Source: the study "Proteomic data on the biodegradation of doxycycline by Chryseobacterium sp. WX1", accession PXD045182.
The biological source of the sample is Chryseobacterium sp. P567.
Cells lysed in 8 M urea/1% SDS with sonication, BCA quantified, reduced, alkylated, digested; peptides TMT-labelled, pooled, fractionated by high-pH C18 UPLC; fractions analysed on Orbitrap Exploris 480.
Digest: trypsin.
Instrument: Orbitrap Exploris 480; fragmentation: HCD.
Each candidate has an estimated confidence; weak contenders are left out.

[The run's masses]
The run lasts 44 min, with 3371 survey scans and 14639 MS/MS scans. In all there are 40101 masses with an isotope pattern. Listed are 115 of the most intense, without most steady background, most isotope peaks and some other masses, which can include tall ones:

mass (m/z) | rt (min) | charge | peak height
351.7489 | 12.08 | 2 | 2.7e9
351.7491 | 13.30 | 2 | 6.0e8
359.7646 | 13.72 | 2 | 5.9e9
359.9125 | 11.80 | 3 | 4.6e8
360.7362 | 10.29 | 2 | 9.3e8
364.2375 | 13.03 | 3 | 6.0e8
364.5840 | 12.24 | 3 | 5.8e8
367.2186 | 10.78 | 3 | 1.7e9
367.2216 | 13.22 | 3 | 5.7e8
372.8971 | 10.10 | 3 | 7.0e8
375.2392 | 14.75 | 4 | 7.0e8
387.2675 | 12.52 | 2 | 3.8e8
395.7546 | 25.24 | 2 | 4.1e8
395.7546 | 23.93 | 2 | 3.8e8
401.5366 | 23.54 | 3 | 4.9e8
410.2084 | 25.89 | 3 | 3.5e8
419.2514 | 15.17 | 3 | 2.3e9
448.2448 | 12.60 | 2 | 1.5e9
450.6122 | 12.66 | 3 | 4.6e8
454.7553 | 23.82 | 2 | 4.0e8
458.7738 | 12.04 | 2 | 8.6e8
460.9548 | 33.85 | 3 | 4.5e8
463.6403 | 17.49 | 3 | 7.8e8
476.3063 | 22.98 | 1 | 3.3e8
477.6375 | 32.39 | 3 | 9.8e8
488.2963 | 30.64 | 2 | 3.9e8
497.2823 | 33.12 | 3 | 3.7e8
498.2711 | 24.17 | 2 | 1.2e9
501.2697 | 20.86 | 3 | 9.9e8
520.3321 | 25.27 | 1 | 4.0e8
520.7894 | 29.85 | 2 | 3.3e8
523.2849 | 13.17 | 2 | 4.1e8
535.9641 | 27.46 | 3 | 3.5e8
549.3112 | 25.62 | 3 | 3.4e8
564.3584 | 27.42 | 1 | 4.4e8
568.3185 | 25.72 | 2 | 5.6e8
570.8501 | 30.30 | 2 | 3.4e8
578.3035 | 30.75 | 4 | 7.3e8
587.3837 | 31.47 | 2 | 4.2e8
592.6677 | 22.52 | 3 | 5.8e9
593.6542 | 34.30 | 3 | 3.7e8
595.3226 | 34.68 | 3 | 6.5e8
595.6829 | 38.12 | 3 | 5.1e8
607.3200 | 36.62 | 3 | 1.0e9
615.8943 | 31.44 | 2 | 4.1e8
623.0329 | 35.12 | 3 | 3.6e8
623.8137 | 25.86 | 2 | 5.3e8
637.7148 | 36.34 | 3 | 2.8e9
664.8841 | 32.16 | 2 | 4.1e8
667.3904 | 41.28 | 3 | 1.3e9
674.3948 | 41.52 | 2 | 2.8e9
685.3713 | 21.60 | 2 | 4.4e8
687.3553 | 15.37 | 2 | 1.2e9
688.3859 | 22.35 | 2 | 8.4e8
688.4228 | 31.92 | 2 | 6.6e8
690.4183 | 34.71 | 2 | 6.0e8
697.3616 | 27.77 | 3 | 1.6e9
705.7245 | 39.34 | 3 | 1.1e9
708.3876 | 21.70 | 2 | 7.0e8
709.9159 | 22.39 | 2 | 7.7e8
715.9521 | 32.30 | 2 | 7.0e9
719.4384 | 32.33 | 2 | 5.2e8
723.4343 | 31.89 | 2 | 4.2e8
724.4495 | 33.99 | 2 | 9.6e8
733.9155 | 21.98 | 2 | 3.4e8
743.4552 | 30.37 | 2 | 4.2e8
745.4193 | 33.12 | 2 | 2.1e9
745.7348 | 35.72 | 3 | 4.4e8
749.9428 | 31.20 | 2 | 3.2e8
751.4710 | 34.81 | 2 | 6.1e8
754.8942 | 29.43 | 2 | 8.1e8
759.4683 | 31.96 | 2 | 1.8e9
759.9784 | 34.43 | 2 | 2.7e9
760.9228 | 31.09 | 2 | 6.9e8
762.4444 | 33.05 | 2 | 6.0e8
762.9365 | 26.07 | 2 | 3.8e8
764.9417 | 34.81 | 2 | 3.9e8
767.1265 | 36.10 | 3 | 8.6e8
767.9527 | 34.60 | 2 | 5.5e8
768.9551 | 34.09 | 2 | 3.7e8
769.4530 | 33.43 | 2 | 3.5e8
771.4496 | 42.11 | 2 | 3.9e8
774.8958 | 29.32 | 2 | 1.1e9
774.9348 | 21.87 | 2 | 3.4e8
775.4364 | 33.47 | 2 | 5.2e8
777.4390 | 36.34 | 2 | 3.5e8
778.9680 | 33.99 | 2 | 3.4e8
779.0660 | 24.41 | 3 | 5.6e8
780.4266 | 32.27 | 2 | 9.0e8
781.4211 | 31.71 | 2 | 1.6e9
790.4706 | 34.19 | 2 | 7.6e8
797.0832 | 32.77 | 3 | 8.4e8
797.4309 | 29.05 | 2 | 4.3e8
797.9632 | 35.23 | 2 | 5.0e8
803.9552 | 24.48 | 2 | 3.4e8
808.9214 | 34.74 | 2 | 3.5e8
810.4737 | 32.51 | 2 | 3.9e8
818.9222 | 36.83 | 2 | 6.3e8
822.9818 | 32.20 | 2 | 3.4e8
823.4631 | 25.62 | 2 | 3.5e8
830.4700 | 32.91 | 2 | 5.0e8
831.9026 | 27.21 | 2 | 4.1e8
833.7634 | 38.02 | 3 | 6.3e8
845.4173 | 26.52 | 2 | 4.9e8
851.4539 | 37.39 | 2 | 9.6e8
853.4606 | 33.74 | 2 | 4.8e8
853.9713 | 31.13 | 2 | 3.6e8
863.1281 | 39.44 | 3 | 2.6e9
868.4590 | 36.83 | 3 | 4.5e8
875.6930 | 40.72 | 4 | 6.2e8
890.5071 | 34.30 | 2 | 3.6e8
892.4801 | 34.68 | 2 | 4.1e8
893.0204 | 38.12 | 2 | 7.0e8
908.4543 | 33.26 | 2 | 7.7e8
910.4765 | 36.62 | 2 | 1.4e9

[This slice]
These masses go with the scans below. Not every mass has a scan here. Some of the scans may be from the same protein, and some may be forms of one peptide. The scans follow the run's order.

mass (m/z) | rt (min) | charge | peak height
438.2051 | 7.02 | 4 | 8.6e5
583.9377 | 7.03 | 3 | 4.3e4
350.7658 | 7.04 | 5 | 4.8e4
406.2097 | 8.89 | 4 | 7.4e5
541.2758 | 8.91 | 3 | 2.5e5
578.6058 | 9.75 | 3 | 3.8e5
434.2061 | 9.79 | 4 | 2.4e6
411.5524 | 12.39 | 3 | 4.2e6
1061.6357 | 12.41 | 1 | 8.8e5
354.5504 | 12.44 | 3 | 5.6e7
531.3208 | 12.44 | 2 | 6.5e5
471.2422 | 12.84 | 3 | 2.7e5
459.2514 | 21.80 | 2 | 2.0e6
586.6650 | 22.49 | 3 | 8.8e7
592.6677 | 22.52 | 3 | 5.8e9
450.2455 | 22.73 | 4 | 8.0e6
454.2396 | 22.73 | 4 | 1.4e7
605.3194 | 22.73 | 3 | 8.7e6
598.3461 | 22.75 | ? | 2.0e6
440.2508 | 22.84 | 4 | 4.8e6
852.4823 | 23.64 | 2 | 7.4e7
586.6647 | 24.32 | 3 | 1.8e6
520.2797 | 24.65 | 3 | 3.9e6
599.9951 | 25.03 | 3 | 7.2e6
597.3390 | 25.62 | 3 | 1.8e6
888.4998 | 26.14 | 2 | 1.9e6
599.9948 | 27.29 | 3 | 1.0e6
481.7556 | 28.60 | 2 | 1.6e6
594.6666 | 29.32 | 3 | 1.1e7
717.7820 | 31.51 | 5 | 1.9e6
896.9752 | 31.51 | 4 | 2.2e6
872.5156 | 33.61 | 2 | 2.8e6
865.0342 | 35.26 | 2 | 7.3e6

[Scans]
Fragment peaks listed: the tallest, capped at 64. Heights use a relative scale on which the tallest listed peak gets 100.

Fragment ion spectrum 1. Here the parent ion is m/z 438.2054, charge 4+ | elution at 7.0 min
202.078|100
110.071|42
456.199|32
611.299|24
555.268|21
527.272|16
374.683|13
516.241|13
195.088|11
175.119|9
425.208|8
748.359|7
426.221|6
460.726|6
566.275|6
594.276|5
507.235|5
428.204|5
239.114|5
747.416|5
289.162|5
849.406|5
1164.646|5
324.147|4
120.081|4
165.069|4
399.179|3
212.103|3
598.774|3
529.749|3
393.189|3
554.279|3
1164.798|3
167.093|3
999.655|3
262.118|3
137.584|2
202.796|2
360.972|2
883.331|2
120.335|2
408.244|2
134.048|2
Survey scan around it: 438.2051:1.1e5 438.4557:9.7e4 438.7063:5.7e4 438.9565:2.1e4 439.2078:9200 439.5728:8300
Matched peaks: 110.071 (H immonium), 456.199 (b5), 611.299 (y5), 555.268 (b6), 527.272 (a6), 374.683 (y6++), 516.241 (y9-NH3++), 195.088 (b2), 175.119 (y1), 425.208 (y7++), 748.359 (y6), 426.221 (y3), 460.726 (y8++), 594.276 (y5-NH3), 428.204 (a5), 239.114 (internal TH), 289.162 (y2), 849.406 (y7), 324.147 (b3-H2O), 120.081 (F immonium), 399.179 (b4), 554.279 (y4), 167.093 (a2), 262.118 (internal GFG)
Top candidate: HGFGGVM(+15.99)QATHGQHNR
Confidence: 99%

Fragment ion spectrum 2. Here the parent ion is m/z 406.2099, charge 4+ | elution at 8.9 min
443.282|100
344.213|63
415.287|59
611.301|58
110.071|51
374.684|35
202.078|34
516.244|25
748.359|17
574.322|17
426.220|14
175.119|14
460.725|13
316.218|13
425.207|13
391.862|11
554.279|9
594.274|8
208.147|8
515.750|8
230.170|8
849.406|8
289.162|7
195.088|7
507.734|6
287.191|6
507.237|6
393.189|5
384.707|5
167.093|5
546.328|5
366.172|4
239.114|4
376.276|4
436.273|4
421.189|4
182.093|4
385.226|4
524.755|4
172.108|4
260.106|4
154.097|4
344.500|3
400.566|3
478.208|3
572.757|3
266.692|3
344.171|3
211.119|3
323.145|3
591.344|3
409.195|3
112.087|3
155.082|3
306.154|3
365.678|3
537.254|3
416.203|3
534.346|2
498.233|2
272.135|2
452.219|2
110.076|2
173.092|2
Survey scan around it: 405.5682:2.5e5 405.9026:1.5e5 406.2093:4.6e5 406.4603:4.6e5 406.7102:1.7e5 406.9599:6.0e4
Relative to scan 1, this peptide measures about 127.98 Da lighter. Shared peaks include that scan's y3, y4, y5, y6, y6++, y7, y7++ and y8++.
Matched peaks: 443.282 (b3), 344.213 (b2), 415.287 (a3), 611.301 (y5), 110.071 (H immonium), 374.684 (y6++), 516.244 (y9-NH3++), 748.359 (y6), 574.322 (b4), 426.220 (y3), 175.119 (y1), 460.725 (y8++), 316.218 (a2), 425.207 (y7++), 554.279 (y4), 594.274 (y5-NH3), 515.750 (y9-H2O++), 230.170 (tag ion), 849.406 (y7), 289.162 (y2), 195.088 (internal HG), 287.191 (b1), 167.093 (internal HG-CO), 546.328 (a4), 366.172 (y6-NH3++), 239.114 (internal TH), 524.755 (y9++), 260.106 (internal MQ), 211.119 (internal TH-CO), 323.145 (internal HGQ), 409.195 (y3-NH3), 112.087 (R-NH3 immonium), 155.082 (internal AT-H2O), 306.154 (y5++), 537.254 (y4-NH3), 416.203 (y7-H2O++), 272.135 (y2-NH3), 173.092 (internal AT)
Top candidate: (+229.16)-GGVMQATHGQHNR
Confidence: 99%

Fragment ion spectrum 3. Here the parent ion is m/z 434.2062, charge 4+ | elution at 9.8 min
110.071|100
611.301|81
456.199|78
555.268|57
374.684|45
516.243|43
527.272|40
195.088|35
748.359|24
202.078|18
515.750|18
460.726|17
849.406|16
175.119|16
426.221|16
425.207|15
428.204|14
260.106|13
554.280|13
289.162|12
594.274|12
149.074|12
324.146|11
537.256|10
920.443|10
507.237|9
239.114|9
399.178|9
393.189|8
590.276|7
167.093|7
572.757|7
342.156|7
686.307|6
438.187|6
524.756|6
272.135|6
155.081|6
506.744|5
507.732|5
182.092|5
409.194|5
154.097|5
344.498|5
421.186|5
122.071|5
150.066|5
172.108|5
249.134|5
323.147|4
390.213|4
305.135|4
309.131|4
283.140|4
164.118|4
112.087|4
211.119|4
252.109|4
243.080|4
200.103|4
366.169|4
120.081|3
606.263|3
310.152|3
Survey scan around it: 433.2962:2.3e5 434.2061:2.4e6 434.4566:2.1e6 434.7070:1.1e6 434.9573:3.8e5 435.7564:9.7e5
Against scan 1, this peptide measures about 16.00 Da lighter. Shared peaks include scan 1's y3, y4, y5, y6, y6++, y7, y7++ and y8++.
Matched peaks: 110.071 (H immonium), 611.301 (y5), 456.199 (b5), 555.268 (b6), 374.684 (y6++), 516.243 (y9-NH3++), 527.272 (a6), 195.088 (b2), 748.359 (y6), 515.750 (y9-H2O++), 460.726 (y8++), 849.406 (y7), 175.119 (y1), 426.221 (y3), 425.207 (y7++), 428.204 (a5), 260.106 (internal MQ), 554.280 (y4), 289.162 (y2), 594.274 (y5-NH3), 324.146 (b3-H2O), 537.256 (b6-H2O), 920.443 (y8), 239.114 (internal TH), 399.178 (b4), 590.276 (y10++), 167.093 (a2), 342.156 (b3), 686.307 (b7), 438.187 (b5-H2O), 524.756 (y9++), 272.135 (y2-NH3), 409.194 (y3-NH3), 172.108 (internal QA-CO), 323.147 (internal HGQ), 112.087 (R-NH3 immonium), 211.119 (internal TH-CO), 252.109 (internal HN), 200.103 (internal QA), 366.169 (y6-NH3++), 120.081 (F immonium), 310.152 (internal ATH)
Top candidate: HGFGGVMQATHGQHNR
Confidence: 99%

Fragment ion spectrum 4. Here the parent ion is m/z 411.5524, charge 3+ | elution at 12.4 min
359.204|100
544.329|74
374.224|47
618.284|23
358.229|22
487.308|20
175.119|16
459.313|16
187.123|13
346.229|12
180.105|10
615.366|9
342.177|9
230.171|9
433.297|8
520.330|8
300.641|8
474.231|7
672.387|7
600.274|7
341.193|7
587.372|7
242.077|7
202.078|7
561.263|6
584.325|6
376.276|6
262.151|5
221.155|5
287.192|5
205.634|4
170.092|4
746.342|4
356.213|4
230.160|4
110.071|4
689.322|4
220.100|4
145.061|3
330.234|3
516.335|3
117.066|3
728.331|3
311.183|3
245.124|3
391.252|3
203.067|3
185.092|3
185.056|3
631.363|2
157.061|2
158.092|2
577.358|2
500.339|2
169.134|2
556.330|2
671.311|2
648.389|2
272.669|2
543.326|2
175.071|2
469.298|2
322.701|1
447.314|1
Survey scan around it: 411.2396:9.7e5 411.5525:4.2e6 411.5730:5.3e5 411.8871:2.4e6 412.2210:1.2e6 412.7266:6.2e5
Matched peaks: 359.204 (y3), 544.329 (b4), 374.224 (b2), 618.284 (y6), 487.308 (b3), 175.119 (y1), 459.313 (a3), 346.229 (a2), 180.105 (y3++), 615.366 (b5), 342.177 (y3-NH3), 230.171 (tag ion), 300.641 (y6-H2O++), 474.231 (y4), 672.387 (b6), 600.274 (y6-H2O), 341.193 (y3-H2O), 587.372 (a5), 561.263 (y5), 262.151 (y2), 287.192 (b1), 746.342 (y8), 356.213 (b2-H2O), 689.322 (y7), 145.061 (internal GS), 516.335 (a4), 117.066 (internal GS-CO), 728.331 (y8-H2O), 245.124 (y2-NH3), 203.067 (internal SD), 185.092 (internal PS), 185.056 (internal SD-H2O), 158.092 (y1-NH3), 671.311 (y7-H2O), 175.071 (internal SD-CO), 469.298 (b3-H2O)
Top candidate: (+229.16)-GSIGAGSDPSR
Confidence: 99%

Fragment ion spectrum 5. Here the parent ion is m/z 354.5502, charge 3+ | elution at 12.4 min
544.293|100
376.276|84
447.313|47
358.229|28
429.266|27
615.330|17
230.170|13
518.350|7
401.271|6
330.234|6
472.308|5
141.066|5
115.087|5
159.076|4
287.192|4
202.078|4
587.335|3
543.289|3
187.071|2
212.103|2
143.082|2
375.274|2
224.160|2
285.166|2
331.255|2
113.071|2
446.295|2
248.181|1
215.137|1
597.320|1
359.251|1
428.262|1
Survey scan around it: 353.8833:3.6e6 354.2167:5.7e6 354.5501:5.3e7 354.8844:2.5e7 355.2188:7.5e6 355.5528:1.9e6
Matched peaks: 544.293 (b4), 376.276 (y1), 447.313 (y2), 358.229 (b2), 429.266 (b3), 615.330 (b5), 230.170 (tag ion), 518.350 (y3), 401.271 (a3), 330.234 (a2), 115.087 (internal AA-CO), 159.076 (internal AD-CO), 287.192 (b1), 587.335 (a5), 187.071 (internal AD), 143.082 (internal AA), 224.160 (y2++), 597.320 (b5-H2O), 359.251 (y1-NH3)
Top candidate: (+229.16)-GAADAAK(+229.16)
Confidence: 99%

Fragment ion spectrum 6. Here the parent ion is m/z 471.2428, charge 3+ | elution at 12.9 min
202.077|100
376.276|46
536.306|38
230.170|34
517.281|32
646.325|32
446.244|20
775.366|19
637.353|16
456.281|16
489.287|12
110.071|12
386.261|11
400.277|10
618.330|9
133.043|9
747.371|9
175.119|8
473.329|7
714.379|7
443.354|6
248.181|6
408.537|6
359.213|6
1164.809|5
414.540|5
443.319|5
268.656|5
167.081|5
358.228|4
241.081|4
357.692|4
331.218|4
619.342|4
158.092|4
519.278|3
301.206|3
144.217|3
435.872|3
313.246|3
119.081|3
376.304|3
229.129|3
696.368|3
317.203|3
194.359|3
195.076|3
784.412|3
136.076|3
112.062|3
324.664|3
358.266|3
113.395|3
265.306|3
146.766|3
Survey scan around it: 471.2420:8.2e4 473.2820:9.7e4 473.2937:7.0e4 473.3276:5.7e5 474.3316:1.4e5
Matched peaks: 376.276 (y1), 536.306 (y2), 230.170 (tag ion), 517.281 (b3), 646.325 (b4), 446.244 (b2), 775.366 (b5), 637.353 (y3), 489.287 (a3), 618.330 (a4), 133.043 (C(cam) immonium), 747.371 (a5), 359.213 (b1), 268.656 (y2++), 331.218 (a1), 619.342 (y3-H2O), 519.278 (y2-NH3), 358.266 (y1-H2O)
Top candidate: (+229.16)-ESAEETC(+57.02)K(+229.16)
Confidence: 99%

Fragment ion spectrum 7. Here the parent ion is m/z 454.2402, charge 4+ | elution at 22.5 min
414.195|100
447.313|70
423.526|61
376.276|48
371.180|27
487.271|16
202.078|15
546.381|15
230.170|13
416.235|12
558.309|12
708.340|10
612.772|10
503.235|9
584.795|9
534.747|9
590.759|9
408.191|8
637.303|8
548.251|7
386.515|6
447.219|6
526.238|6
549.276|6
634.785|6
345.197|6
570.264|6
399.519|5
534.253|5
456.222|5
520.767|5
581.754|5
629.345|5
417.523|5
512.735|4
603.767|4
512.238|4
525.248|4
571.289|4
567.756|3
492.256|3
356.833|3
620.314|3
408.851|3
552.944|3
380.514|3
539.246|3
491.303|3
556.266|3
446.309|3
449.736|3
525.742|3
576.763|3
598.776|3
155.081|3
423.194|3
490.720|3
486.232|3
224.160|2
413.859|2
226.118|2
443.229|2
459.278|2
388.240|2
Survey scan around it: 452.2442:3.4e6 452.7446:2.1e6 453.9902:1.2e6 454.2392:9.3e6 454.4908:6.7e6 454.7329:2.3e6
Matched peaks: 447.313 (y2), 376.276 (y1), 487.271 (b3), 546.381 (y3), 230.170 (tag ion), 416.235 (b2), 558.309 (b4), 584.795 (y10-NH3++), 345.197 (b1), 629.345 (b5), 492.256 (y8++), 620.314 (y11-NH3++), 449.736 (prec-H2O++++), 224.160 (y2++), 459.278 (a3), 388.240 (a2)
Top candidate: (+229.16)-DAAAATTAAGAEVAK(+229.16) + a calcium ion in place of two protons (+37.947 Da) (site open)
Confidence: 90%

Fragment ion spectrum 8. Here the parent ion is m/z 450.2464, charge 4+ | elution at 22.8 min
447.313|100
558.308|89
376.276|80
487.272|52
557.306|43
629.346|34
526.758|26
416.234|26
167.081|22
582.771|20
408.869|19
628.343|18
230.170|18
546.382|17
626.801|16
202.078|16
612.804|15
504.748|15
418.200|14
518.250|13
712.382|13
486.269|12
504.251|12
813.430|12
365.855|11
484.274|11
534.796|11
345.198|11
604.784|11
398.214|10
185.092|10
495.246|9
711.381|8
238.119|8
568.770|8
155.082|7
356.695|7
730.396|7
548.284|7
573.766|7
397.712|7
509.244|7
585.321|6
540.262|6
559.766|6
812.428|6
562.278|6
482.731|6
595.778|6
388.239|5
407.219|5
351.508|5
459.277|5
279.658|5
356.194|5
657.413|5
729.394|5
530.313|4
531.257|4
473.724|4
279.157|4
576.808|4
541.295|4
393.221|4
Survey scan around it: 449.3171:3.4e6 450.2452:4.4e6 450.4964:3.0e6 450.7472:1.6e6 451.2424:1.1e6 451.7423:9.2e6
Compared with scan 7, this peptide measures about 15.98 Da lighter. Recurring here: that scan's b1, b2, b3, b4, b5, y1, y2 and y3. Shifted by that mass, divided by the ion's charge: that scan's y8++ to 484.274.
Matched peaks: 447.313 (y2), 558.308 (b4), 376.276 (y1), 487.272 (b3), 629.346 (b5), 416.234 (b2), 230.170 (tag ion), 546.382 (y3), 712.382 (b6-H2O), 813.430 (b7-H2O), 484.274 (y8++), 534.796 (y9++), 345.198 (b1), 730.396 (b6), 585.321 (y10++), 388.239 (a2), 459.277 (a3), 530.313 (a4), 576.808 (y10-NH3++)
Top candidate: (+229.16)-DAAAATTAAGAEVAK(+229.16), carrying a sodium ion in place of a proton (+21.982 Da) at an undetermined site
Confidence: 90%

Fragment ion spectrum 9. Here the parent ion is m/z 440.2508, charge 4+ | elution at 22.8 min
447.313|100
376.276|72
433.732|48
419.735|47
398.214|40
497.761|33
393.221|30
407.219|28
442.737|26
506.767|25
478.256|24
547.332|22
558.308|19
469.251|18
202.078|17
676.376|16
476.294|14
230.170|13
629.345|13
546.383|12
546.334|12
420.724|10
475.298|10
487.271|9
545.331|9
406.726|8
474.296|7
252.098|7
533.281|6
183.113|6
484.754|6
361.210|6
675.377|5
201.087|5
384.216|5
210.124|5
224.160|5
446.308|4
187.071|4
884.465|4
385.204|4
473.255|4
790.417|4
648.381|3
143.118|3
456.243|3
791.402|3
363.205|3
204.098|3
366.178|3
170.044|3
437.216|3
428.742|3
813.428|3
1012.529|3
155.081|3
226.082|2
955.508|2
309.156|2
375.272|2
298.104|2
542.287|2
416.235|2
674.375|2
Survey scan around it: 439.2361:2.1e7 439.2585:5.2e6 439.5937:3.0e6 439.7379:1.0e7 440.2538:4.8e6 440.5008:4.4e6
Matched peaks: 447.313 (y2), 376.276 (y1), 558.308 (b4), 230.170 (tag ion), 629.345 (b5), 546.383 (y3), 487.271 (b3), 224.160 (y2++), 884.465 (b8), 813.428 (b7), 1012.529 (b10), 955.508 (b9), 416.235 (b2)
Top candidate: (+229.16)-DAAAAT(-18.01)TAAGAEVAK(+229.16)
Confidence: 45%
Alternatives: (+229.16)-DAAAATT(-18.01)AAGAEVAK(+229.16) (45%)
These differ only in where the modification sits.

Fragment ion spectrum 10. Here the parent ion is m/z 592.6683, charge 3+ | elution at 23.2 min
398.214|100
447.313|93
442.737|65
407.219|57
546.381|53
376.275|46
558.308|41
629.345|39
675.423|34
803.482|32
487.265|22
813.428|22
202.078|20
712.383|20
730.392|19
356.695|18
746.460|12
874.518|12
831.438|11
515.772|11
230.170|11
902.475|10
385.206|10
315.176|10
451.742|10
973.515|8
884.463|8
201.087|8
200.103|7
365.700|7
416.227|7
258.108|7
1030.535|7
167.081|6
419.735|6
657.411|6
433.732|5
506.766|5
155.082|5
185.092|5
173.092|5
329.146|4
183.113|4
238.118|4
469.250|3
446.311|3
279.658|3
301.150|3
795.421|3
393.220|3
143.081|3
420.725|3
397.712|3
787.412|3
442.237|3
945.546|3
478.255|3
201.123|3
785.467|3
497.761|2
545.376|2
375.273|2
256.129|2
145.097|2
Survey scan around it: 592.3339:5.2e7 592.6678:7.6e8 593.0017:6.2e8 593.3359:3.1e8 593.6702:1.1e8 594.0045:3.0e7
Relative to scan 8, the neutral mass is about 21.97 Da lighter. The peaks in common include that scan's b3, b4, b5, b6, y1, y2 and y3.
Matched peaks: 447.313 (y2), 546.381 (y3), 376.275 (y1), 558.308 (b4), 629.345 (b5), 675.423 (y4), 803.482 (y6), 487.265 (b3), 813.428 (b7-H2O), 712.383 (b6-H2O), 730.392 (b6), 746.460 (y5), 874.518 (y7), 831.438 (b7), 230.170 (tag ion), 902.475 (b8), 973.515 (b9), 884.463 (b8-H2O), 201.087 (internal AE), 200.103 (internal AAG), 258.108 (internal GAE), 1030.535 (b10), 657.411 (y4-H2O), 155.082 (internal AT-H2O), 173.092 (internal AT), 329.146 (internal AGAE), 301.150 (internal TAAG), 143.081 (internal AA), 785.467 (y6-H2O), 145.097 (internal AT-CO)
Top candidate: (+229.16)-DAAAATTAAGAEVAK(+229.16)
Confidence: 99%

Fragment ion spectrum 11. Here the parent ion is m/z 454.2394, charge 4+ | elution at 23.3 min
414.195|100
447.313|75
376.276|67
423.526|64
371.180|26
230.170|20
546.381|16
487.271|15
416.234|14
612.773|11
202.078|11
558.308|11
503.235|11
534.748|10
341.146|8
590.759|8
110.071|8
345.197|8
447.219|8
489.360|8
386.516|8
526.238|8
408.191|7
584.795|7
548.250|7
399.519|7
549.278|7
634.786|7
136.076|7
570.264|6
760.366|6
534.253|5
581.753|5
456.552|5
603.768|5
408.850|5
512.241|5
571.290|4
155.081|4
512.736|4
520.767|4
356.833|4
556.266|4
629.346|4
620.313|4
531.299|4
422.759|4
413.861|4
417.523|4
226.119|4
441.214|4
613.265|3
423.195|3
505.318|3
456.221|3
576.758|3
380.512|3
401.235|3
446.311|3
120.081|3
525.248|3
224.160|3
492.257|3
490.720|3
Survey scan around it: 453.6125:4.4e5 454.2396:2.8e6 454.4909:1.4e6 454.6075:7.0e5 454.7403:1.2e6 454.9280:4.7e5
Same precursor as scan 7. Recurring here: that scan's b3, b4, b5, y1, y2, y2++, y3 and y8++.
Matched peaks: 447.313 (y2), 376.276 (y1), 230.170 (tag ion), 546.381 (y3), 487.271 (b3), 416.234 (b2), 558.308 (b4), 345.197 (b1), 584.795 (y10-NH3++), 629.346 (b5), 620.313 (y11-NH3++), 224.160 (y2++), 492.257 (y8++)
Top candidate: (+229.16)-DAAAATTAAGAEVAK(+229.16) plus a calcium ion in place of two protons (+37.947 Da), site not determined
Confidence: 90%

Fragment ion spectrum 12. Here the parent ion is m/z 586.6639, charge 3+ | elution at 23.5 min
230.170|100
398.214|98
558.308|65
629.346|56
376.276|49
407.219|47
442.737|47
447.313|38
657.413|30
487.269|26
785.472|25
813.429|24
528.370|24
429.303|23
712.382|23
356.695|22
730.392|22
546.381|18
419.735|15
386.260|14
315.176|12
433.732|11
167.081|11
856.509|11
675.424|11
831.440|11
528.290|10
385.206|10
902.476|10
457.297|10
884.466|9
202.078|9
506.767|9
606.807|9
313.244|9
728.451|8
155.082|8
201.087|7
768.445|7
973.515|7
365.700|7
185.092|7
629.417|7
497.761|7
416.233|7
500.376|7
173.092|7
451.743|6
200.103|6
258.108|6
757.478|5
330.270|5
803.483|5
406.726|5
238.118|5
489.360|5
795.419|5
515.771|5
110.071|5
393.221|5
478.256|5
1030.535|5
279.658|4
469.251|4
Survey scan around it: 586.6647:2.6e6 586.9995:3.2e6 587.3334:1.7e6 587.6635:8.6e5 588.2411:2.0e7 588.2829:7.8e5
Compared with scan 10, this peptide measures about 18.01 Da lighter. The peaks in common include scan 10's b6, b7, b8, b9, b10, y1, y2 and y3. Shifted by that mass: that scan's y4 to 657.413, y5 to 728.451, y6 to 785.472, y7 to 856.509.
Matched peaks: 230.170 (tag ion), 558.308 (b4), 629.346 (b5), 376.276 (y1), 447.313 (y2), 657.413 (y4), 487.269 (b3), 785.472 (y6), 813.429 (b7-H2O), 528.370 (y3-H2O), 429.303 (y2-H2O), 712.382 (b6-H2O), 730.392 (b6), 546.381 (y3), 856.509 (y7), 831.440 (b7), 902.476 (b8), 884.466 (b8-H2O), 728.451 (y5), 155.082 (internal AT-H2O), 768.445 (y6-NH3), 973.515 (b9), 416.233 (b2), 173.092 (internal AT), 200.103 (internal AAG), 1030.535 (b10)
Top candidate: (+229.16)-DAAAATTAAGAE(-18.01)VAK(+229.16)
Confidence: 80%
Alternatives: other (20%)

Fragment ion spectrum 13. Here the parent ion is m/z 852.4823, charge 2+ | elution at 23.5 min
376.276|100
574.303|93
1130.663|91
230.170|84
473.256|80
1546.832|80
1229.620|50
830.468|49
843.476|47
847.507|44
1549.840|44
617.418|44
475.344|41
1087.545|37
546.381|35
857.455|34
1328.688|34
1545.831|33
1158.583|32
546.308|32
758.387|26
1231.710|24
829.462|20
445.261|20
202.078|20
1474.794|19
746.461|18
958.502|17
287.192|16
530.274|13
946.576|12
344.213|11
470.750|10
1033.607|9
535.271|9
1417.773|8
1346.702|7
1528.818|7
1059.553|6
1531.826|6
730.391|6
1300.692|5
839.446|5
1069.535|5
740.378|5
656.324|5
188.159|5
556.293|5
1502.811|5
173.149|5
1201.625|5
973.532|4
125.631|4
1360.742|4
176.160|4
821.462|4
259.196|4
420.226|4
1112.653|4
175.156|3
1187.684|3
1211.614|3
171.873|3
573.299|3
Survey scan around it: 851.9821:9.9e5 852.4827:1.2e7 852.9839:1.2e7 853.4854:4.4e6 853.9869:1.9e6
Matched peaks: 376.276 (y1), 574.303 (b4), 1130.663 (y9), 230.170 (tag ion), 473.256 (b3), 1229.620 (b11), 843.476 (prec-H2O++), 847.507 (y6), 617.418 (y4), 475.344 (y2), 1087.545 (b9), 546.381 (y3), 857.455 (b7), 1328.688 (b12), 1158.583 (b10), 546.308 (a4), 758.387 (b6), 1231.710 (y10), 829.462 (a7), 445.261 (a3), 746.461 (y5), 958.502 (b8), 287.192 (b1), 946.576 (y7), 344.213 (b2), 1033.607 (y8), 1417.773 (y12), 1059.553 (a9), 730.391 (a6), 1300.692 (a12), 839.446 (b7-H2O), 1069.535 (b9-H2O), 740.378 (b6-H2O), 556.293 (b4-H2O), 1201.625 (a11), 1360.742 (y11), 259.196 (a1), 1112.653 (y9-H2O), 1211.614 (b11-H2O)
Top candidate: (+229.16)-GGETPSVTEAAVK(+229.16)
Confidence: 99%

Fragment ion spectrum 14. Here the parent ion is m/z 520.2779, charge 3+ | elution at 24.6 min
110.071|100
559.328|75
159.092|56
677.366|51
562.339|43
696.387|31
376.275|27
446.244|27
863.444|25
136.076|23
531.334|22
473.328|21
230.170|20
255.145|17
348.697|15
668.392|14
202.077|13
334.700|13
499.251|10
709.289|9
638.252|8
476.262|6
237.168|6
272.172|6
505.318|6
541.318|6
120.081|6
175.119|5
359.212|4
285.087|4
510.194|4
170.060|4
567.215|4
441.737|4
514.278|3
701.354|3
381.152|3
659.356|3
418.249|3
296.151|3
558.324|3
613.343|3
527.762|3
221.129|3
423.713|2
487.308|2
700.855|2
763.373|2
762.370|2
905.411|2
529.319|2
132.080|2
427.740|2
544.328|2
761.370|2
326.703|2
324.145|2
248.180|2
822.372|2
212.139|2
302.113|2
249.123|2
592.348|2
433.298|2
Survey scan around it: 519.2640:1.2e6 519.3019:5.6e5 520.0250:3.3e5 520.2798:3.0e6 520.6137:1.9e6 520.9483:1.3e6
Matched peaks: 110.071 (H immonium), 559.328 (b3), 159.092 (W immonium), 677.366 (y4), 562.339 (y3), 696.387 (b4), 376.275 (y1), 446.244 (b2), 863.444 (y5), 531.334 (a3), 230.170 (tag ion), 348.697 (b4++), 668.392 (a4), 499.251 (b6++), 505.318 (y2), 541.318 (b3-H2O), 359.212 (b1), 441.737 (b5++), 514.278 (prec-H2O+++), 659.356 (y4-H2O), 418.249 (a2), 296.151 (internal HW-CO), 527.762 (b7++), 423.713 (y5-NH3++), 487.308 (y2-H2O), 544.328 (y3-H2O), 324.145 (internal HW), 302.113 (internal WD)
Top candidate: (+229.16)-ESLHWDGEK(+229.16)
Confidence: 99%

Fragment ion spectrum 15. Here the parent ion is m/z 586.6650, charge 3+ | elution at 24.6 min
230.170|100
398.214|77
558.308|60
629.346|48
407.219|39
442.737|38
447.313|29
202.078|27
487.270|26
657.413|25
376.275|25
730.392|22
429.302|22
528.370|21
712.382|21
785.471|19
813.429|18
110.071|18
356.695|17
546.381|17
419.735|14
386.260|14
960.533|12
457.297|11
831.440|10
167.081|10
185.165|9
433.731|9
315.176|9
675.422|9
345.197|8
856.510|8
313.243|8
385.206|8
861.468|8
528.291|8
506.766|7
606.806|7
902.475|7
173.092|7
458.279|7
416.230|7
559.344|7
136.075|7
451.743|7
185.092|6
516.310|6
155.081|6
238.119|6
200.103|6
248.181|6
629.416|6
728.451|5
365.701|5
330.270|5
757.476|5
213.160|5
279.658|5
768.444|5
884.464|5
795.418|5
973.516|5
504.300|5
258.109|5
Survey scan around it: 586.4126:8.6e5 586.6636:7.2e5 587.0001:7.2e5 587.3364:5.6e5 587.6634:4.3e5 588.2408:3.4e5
Compared with scan 10, this peptide measures about 18.01 Da lighter. Shared peaks include scan 10's b5, b6, b7, b8, b9, y1, y2 and y3. Moved by the same mass: that scan's y4 to 657.413, y5 to 728.451, y6 to 785.471, y7 to 856.510.
Matched peaks: 230.170 (tag ion), 558.308 (b4), 629.346 (b5), 447.313 (y2), 487.270 (b3), 657.413 (y4), 376.275 (y1), 730.392 (b6), 429.302 (y2-H2O), 528.370 (y3-H2O), 712.382 (b6-H2O), 785.471 (y6), 813.429 (b7-H2O), 546.381 (y3), 831.440 (b7), 345.197 (b1), 856.510 (y7), 902.475 (b8), 416.230 (b2), 200.103 (internal AAG), 728.451 (y5), 768.444 (y6-NH3), 884.464 (b8-H2O), 973.516 (b9)
Top candidate: (+229.16)-DAAAATTAAGAE(-18.01)VAK(+229.16)
Confidence: 75%
Alternatives: other (25%)

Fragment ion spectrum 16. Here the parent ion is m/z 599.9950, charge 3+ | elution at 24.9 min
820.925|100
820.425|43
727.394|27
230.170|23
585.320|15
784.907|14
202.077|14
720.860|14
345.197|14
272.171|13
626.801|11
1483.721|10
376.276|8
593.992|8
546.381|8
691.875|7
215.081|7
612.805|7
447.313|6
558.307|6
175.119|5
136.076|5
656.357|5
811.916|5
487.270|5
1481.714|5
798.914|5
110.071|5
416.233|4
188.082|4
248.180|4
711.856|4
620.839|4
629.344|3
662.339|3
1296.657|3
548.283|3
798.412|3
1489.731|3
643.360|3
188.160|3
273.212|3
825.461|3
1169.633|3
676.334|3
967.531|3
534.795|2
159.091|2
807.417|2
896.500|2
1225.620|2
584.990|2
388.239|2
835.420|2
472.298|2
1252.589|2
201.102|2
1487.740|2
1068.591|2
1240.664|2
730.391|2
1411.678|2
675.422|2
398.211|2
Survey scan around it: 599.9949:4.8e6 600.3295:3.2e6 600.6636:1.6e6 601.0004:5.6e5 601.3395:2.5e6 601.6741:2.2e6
Same neutral mass as scan 8, at another charge, but 2 min later. Recurring here: scan 8's b4, b5, b6, y1, y2, y3, y9++ and y10++.
Matched peaks: 727.394 (y14++), 230.170 (tag ion), 585.320 (y10++), 345.197 (b1), 376.276 (y1), 593.992 (prec-H2O+++), 546.381 (y3), 691.875 (y13++), 447.313 (y2), 558.307 (b4), 656.357 (y12++), 487.270 (b3), 416.233 (b2), 620.839 (y11++), 629.344 (b5), 825.461 (y6), 1169.633 (y10), 967.531 (y8), 534.795 (y9++), 896.500 (y7), 388.239 (a2), 1252.589 (b12), 1068.591 (y9), 1240.664 (y11), 730.391 (b6)
Top candidate: (+229.16)-DAAAATTAAGAEVAK(+229.16), carrying a sodium ion in place of a proton (+21.982 Da) at an undetermined site
Confidence: 90%

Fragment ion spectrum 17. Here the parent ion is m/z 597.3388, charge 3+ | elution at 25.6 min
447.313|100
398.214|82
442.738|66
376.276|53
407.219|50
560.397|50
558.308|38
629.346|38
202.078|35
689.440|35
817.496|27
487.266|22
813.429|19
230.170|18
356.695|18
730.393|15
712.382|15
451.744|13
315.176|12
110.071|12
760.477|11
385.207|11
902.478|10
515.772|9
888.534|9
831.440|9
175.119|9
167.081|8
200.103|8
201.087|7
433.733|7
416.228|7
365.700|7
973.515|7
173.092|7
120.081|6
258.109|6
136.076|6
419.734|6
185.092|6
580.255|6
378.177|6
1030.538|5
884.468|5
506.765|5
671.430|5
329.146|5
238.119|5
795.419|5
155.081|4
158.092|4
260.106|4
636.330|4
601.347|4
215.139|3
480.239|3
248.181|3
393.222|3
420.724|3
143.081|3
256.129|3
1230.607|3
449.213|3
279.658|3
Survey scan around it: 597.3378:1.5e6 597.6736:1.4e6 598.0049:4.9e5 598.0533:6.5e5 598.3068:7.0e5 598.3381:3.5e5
Matched peaks: -
Top candidate: unassigned

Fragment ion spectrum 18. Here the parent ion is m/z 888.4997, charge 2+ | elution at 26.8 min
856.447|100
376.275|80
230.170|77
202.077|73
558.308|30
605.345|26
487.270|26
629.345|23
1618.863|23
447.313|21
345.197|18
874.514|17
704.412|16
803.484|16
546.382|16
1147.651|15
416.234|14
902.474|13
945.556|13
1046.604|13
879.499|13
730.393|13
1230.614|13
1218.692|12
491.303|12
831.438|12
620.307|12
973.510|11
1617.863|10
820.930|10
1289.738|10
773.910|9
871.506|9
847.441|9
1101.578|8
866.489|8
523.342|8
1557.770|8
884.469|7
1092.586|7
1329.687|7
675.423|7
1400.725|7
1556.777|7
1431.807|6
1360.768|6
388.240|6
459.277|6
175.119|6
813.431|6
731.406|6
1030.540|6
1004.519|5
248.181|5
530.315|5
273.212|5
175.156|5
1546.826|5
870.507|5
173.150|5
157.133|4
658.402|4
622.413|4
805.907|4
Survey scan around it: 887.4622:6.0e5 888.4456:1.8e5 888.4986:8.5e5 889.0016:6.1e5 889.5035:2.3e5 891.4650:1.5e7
The same neutral mass as scan 10, in a different charge state, but 4 min later. The peaks in common include that scan's b9, b10, y1, y2, y3, y4, y6 and y7.
Matched peaks: 376.275 (y1), 230.170 (tag ion), 558.308 (b4), 487.270 (b3), 629.345 (b5), 447.313 (y2), 345.197 (b1), 874.514 (y7), 803.484 (y6), 546.382 (y3), 1147.651 (y10), 416.234 (b2), 902.474 (b8), 945.556 (y8), 1046.604 (y9), 879.499 (prec-H2O++), 730.393 (b6), 1230.614 (b12), 1218.692 (y11), 831.438 (b7), 973.510 (b9), 1289.738 (y12), 1101.578 (b11), 884.469 (b8-H2O), 1329.687 (b13), 675.423 (y4), 1400.725 (b14), 1431.807 (y14), 1360.768 (y13), 388.240 (a2), 459.277 (a3), 813.431 (b7-H2O), 1030.540 (b10), 530.315 (a4), 658.402 (y4-NH3)
Top candidate: (+229.16)-DAAAATTAAGAEVAK(+229.16)
Confidence: 99%

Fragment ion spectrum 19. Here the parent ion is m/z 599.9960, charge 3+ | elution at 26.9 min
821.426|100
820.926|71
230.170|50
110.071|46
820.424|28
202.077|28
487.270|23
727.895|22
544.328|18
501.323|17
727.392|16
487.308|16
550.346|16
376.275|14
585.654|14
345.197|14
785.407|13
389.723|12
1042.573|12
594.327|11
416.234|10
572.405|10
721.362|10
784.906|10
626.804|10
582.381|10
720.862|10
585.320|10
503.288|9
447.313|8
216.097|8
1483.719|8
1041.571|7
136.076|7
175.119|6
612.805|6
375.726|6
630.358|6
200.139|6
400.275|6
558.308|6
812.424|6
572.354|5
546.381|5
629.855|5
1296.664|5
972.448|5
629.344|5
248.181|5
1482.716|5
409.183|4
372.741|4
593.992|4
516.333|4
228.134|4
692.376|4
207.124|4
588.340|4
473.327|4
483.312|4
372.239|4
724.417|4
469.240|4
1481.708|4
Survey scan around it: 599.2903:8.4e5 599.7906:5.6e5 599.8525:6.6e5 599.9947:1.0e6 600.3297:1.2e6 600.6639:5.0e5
Same precursor as scan 16, but 2 min later. Recurring here: that scan's b3, b4, b5, y1, y2, y3, y10++ and y14++.
Matched peaks: 230.170 (tag ion), 487.270 (b3), 727.895 (y14++ isotope), 727.392 (y14++), 376.275 (y1), 345.197 (b1), 416.234 (b2), 585.320 (y10++), 447.313 (y2), 558.308 (b4), 546.381 (y3), 629.344 (b5), 593.992 (prec-H2O+++)
Top candidate: (+229.16)-DAAAATTAAGAEVAK(+229.16) and a sodium ion in place of a proton (+21.982 Da), position not fixed by the fragments
Confidence: 90%

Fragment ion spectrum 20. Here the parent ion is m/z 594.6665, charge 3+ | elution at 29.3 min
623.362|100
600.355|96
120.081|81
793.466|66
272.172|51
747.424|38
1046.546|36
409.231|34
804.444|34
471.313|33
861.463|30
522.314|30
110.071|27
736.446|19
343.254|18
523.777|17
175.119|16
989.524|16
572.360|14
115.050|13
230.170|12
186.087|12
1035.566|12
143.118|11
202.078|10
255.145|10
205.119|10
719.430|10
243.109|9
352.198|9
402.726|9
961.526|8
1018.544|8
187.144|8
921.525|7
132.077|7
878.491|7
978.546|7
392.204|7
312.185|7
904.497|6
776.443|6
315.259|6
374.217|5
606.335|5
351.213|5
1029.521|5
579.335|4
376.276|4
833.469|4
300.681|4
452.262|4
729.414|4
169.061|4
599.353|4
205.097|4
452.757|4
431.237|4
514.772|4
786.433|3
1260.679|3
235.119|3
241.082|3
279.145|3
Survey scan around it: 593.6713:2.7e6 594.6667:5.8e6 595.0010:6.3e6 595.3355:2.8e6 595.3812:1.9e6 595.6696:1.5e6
Matched peaks: 623.362 (y5), 600.355 (b3), 120.081 (F immonium), 793.466 (y7), 272.172 (y2), 747.424 (b4), 1046.546 (b8), 409.231 (y3), 804.444 (b5), 471.313 (b2), 861.463 (b6), 522.314 (y4), 110.071 (H immonium), 736.446 (y6), 343.254 (b1), 175.119 (y1), 989.524 (b7), 572.360 (a3), 115.050 (internal GG), 230.170 (tag ion), 186.087 (internal GQ), 1035.566 (y10), 255.145 (y2-NH3), 205.119 (y3++), 719.430 (a4), 243.109 (internal GGQ), 352.198 (internal TIH), 961.526 (y9-NH3), 1018.544 (y10-NH3), 921.525 (y8), 978.546 (y9), 392.204 (y3-NH3), 312.185 (y5++), 904.497 (y8-NH3), 776.443 (y7-NH3), 315.259 (a1), 606.335 (y5-NH3), 1029.521 (b8-NH3), 833.469 (a6), 452.262 (y8-H2O++), 729.414 (b4-H2O), 205.097 (internal FG), 452.757 (y8-NH3++), 786.433 (b5-H2O), 1260.679 (b10), 235.119 (internal HP)
Top candidate: (+229.16)-IQEFGGQGITIHPR
Confidence: 99%

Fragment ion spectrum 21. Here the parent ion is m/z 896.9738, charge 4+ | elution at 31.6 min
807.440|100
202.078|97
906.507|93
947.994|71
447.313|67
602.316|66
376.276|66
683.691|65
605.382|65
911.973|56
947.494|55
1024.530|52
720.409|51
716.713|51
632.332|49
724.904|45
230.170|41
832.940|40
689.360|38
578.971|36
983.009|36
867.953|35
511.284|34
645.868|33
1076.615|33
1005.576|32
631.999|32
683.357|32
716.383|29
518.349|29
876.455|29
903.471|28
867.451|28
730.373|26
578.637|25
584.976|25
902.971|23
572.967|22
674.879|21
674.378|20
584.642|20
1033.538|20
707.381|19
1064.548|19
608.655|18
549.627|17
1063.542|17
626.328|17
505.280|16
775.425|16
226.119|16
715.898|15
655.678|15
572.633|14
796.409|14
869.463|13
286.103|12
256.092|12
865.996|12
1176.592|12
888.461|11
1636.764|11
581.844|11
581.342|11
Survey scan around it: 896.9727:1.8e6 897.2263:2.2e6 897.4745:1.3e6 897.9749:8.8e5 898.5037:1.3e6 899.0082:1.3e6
Matched peaks: 807.440 (y6), 906.507 (y7), 947.994 (b15++ isotope), 447.313 (y2), 376.276 (y1), 605.382 (y4), 911.973 (b14++), 947.494 (b15++), 1024.530 (b17-H2O++), 720.409 (y5), 724.904 (b10++), 230.170 (tag ion), 832.940 (b12++), 983.009 (b16++), 867.953 (b13-H2O++ isotope), 645.868 (b8++), 1076.615 (y9), 1005.576 (y8), 716.383 (b10-NH3++), 518.349 (y3), 876.455 (b13++), 903.471 (b14-H2O++ isotope), 867.451 (b13-H2O++), 902.971 (b14-H2O++), 674.879 (b9++ isotope), 674.378 (b9++), 1033.538 (b17++), 775.425 (b11++), 715.898 (b10-H2O++), 581.844 (b7++ isotope), 581.342 (b7++)
Top candidate: (+229.16)-K(+229.16)TEATATEGTTDSAAATVADSAAVVSDSAAK(+229.16)
Confidence: 99%

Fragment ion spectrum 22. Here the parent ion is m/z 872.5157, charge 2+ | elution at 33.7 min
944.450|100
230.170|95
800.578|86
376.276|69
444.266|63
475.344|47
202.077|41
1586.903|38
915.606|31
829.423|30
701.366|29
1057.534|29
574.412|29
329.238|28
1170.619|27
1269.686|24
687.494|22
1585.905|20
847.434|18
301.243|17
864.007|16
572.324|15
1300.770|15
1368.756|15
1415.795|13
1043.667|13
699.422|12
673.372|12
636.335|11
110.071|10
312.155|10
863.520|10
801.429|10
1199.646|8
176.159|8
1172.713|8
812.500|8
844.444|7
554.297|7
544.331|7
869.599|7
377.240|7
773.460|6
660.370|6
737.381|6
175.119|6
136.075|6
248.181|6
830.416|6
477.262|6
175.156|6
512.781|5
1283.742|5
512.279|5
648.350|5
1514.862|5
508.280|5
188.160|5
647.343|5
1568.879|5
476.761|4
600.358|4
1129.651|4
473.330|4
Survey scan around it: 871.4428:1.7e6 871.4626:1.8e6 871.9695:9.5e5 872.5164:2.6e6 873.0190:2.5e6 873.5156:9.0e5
Matched peaks: 944.450 (b6), 230.170 (tag ion), 800.578 (y5), 376.276 (y1), 444.266 (b2), 475.344 (y2), 915.606 (y6), 829.423 (b5), 701.366 (b4), 1057.534 (b7), 574.412 (y3), 329.238 (b1), 1170.619 (b8), 1269.686 (b9), 687.494 (y4), 301.243 (a1), 864.007 (prec-NH3++), 572.324 (b3), 1300.770 (y9), 1368.756 (b10), 1415.795 (y10), 1043.667 (y7), 673.372 (a4), 801.429 (a5), 1172.713 (y8), 544.331 (a3), 1283.742 (y9-NH3)
Top candidate: (+229.16)-VDQEQN(+0.98)LLVVK(+229.16)
Confidence: 99%

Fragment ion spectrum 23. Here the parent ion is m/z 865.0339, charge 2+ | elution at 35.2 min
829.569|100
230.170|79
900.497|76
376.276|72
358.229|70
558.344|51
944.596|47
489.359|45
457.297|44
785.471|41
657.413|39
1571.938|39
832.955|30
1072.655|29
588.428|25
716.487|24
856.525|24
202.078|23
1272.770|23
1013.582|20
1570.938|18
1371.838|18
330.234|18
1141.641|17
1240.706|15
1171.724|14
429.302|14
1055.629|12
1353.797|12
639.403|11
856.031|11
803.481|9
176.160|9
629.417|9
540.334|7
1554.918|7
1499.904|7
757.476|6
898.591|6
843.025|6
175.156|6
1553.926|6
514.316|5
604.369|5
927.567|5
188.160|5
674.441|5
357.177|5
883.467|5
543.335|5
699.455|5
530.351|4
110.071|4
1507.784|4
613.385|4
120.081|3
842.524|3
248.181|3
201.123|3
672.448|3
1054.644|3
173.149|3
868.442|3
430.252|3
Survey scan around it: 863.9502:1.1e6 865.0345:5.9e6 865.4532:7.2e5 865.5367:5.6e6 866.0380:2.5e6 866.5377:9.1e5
Matched peaks: 829.569 (y5), 230.170 (tag ion), 900.497 (b6), 376.276 (y1), 358.229 (b1), 558.344 (b3), 944.596 (y6), 489.359 (y2), 457.297 (b2), 785.471 (b5), 657.413 (b4), 1072.655 (y7), 588.428 (y3), 716.487 (y4), 856.525 (prec-NH3++), 1272.770 (y9), 1013.582 (b7), 1371.838 (y10), 330.234 (a1), 1141.641 (b8), 1240.706 (b9), 1171.724 (y8), 429.302 (a2), 1055.629 (y7-NH3), 1353.797 (b10), 639.403 (b4-H2O), 856.031 (prec-H2O++), 629.417 (a4), 540.334 (b3-H2O), 757.476 (a5), 927.567 (y6-NH3), 357.177 (internal QN(+0.98)L), 883.467 (b6-NH3), 699.455 (y4-NH3), 530.351 (a3), 201.123 (internal VT)
Top candidate: (+229.16)-QVTVQN(+0.98)LQVLK(+229.16)
Confidence: 99%

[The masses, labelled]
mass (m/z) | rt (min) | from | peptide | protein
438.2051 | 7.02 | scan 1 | HGFGGVM(+15.99)QATHGQHNR | rplC
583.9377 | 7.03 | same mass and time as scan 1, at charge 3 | HGFGGVM(+15.99)QATHGQHNR | rplC
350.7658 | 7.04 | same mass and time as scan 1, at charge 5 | HGFGGVM(+15.99)QATHGQHNR | rplC
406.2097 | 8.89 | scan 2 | (+229.16)-GGVMQATHGQHNR | rplC
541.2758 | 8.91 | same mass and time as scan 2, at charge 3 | (+229.16)-GGVMQATHGQHNR | rplC
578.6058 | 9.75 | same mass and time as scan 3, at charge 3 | HGFGGVMQATHGQHNR | rplC
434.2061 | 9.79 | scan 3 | HGFGGVMQATHGQHNR | rplC
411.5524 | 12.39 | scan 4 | (+229.16)-GSIGAGSDPSR | rplC
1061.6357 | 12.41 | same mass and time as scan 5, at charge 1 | (+229.16)-GAADAAK(+229.16) | Uncharacterized protein (A0A411DNT3)
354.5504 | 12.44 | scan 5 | (+229.16)-GAADAAK(+229.16) | Uncharacterized protein (A0A411DNT3)
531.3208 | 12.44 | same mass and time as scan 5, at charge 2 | (+229.16)-GAADAAK(+229.16) | Uncharacterized protein (A0A411DNT3)
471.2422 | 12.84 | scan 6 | (+229.16)-ESAEETC(+57.02)K(+229.16) | NUDIX domain-containing protein (A0AAD1DVS2)
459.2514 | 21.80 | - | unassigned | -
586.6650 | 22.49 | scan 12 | (+229.16)-DAAAATTAAGAE(-18.01)VAK(+229.16) (uncertain) | Uncharacterized protein (A0A411DNT3), if the peptide is right
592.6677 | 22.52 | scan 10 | (+229.16)-DAAAATTAAGAEVAK(+229.16) | Uncharacterized protein (A0A411DNT3)
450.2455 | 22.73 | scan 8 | (+229.16)-DAAAATTAAGAEVAK(+229.16) and a sodium ion in place of a proton (+21.982 Da), position not fixed by the fragments | Uncharacterized protein (A0A411DNT3)
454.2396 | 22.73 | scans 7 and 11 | (+229.16)-DAAAATTAAGAEVAK(+229.16), carrying a calcium ion in place of two protons (+37.947 Da) at an undetermined site | Uncharacterized protein (A0A411DNT3)
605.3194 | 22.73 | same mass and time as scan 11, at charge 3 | (+229.16)-DAAAATTAAGAEVAK(+229.16) and a calcium ion in place of two protons (+37.947 Da), position not fixed by the fragments | Uncharacterized protein (A0A411DNT3)
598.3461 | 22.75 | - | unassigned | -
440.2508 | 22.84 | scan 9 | (+229.16)-DAAAAT(-18.01)TAAGAEVAK(+229.16) (site uncertain) | Uncharacterized protein (A0A411DNT3)
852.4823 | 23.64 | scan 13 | (+229.16)-GGETPSVTEAAVK(+229.16) | pdxJ
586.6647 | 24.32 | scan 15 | (+229.16)-DAAAATTAAGAE(-18.01)VAK(+229.16) (uncertain) | Uncharacterized protein (A0A411DNT3), if the peptide is right
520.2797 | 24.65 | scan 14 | (+229.16)-ESLHWDGEK(+229.16) | NUDIX domain-containing protein (A0AAD1DVS2)
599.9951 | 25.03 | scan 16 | (+229.16)-DAAAATTAAGAEVAK(+229.16) and a sodium ion in place of a proton (+21.982 Da), position not fixed by the fragments | Uncharacterized protein (A0A411DNT3)
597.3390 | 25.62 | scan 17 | unassigned | -
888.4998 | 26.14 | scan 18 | (+229.16)-DAAAATTAAGAEVAK(+229.16) | Uncharacterized protein (A0A411DNT3)
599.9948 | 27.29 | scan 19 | (+229.16)-DAAAATTAAGAEVAK(+229.16) plus a sodium ion in place of a proton (+21.982 Da), site not determined | Uncharacterized protein (A0A411DNT3)
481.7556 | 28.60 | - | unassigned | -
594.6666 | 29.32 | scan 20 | (+229.16)-IQEFGGQGITIHPR | pdxJ
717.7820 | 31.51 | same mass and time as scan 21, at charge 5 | (+229.16)-K(+229.16)TEATATEGTTDSAAATVADSAAVVSDSAAK(+229.16) | Uncharacterized protein (A0A411DNT3)
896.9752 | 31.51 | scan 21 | (+229.16)-K(+229.16)TEATATEGTTDSAAATVADSAAVVSDSAAK(+229.16) | Uncharacterized protein (A0A411DNT3)
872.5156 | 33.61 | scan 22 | (+229.16)-VDQEQN(+0.98)LLVVK(+229.16) | rplC
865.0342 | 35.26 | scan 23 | (+229.16)-QVTVQN(+0.98)LQVLK(+229.16) | rplC

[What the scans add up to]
- Scans 1, 2, 3, 4, 22 and 23: 5 peptides of Large ribosomal subunit protein uL3 (rplC, A0A411DNP4, Chryseobacterium indologenes). These scans cover residues 125-140, 145-155 and 170-191 of its 208 residues.
- Scans 5, 7, 8, 9, 10, 11, 16, 18, 19 and 21: 3 peptides of Uncharacterized protein (EU348_12455, A0A411DNT3, Chryseobacterium indologenes). These scans cover residues 20-50, 65-79 and 84-90 of its 109 residues. Scans 12 and 15 may belong here too.
- Scans 6 and 14: 2 peptides of NUDIX domain-containing protein (EG352_13560, A0AAD1DVS2, Chryseobacterium indologenes). These scans cover residues 13-21 and 75-82 of its 170 residues.
- Scans 13 and 20: 2 peptides of Pyridoxine 5'-phosphate synthase (pdxJ, A0AAD0YVR1, Chryseobacterium indologenes). These scans cover residues 19-45 of its 239 residues.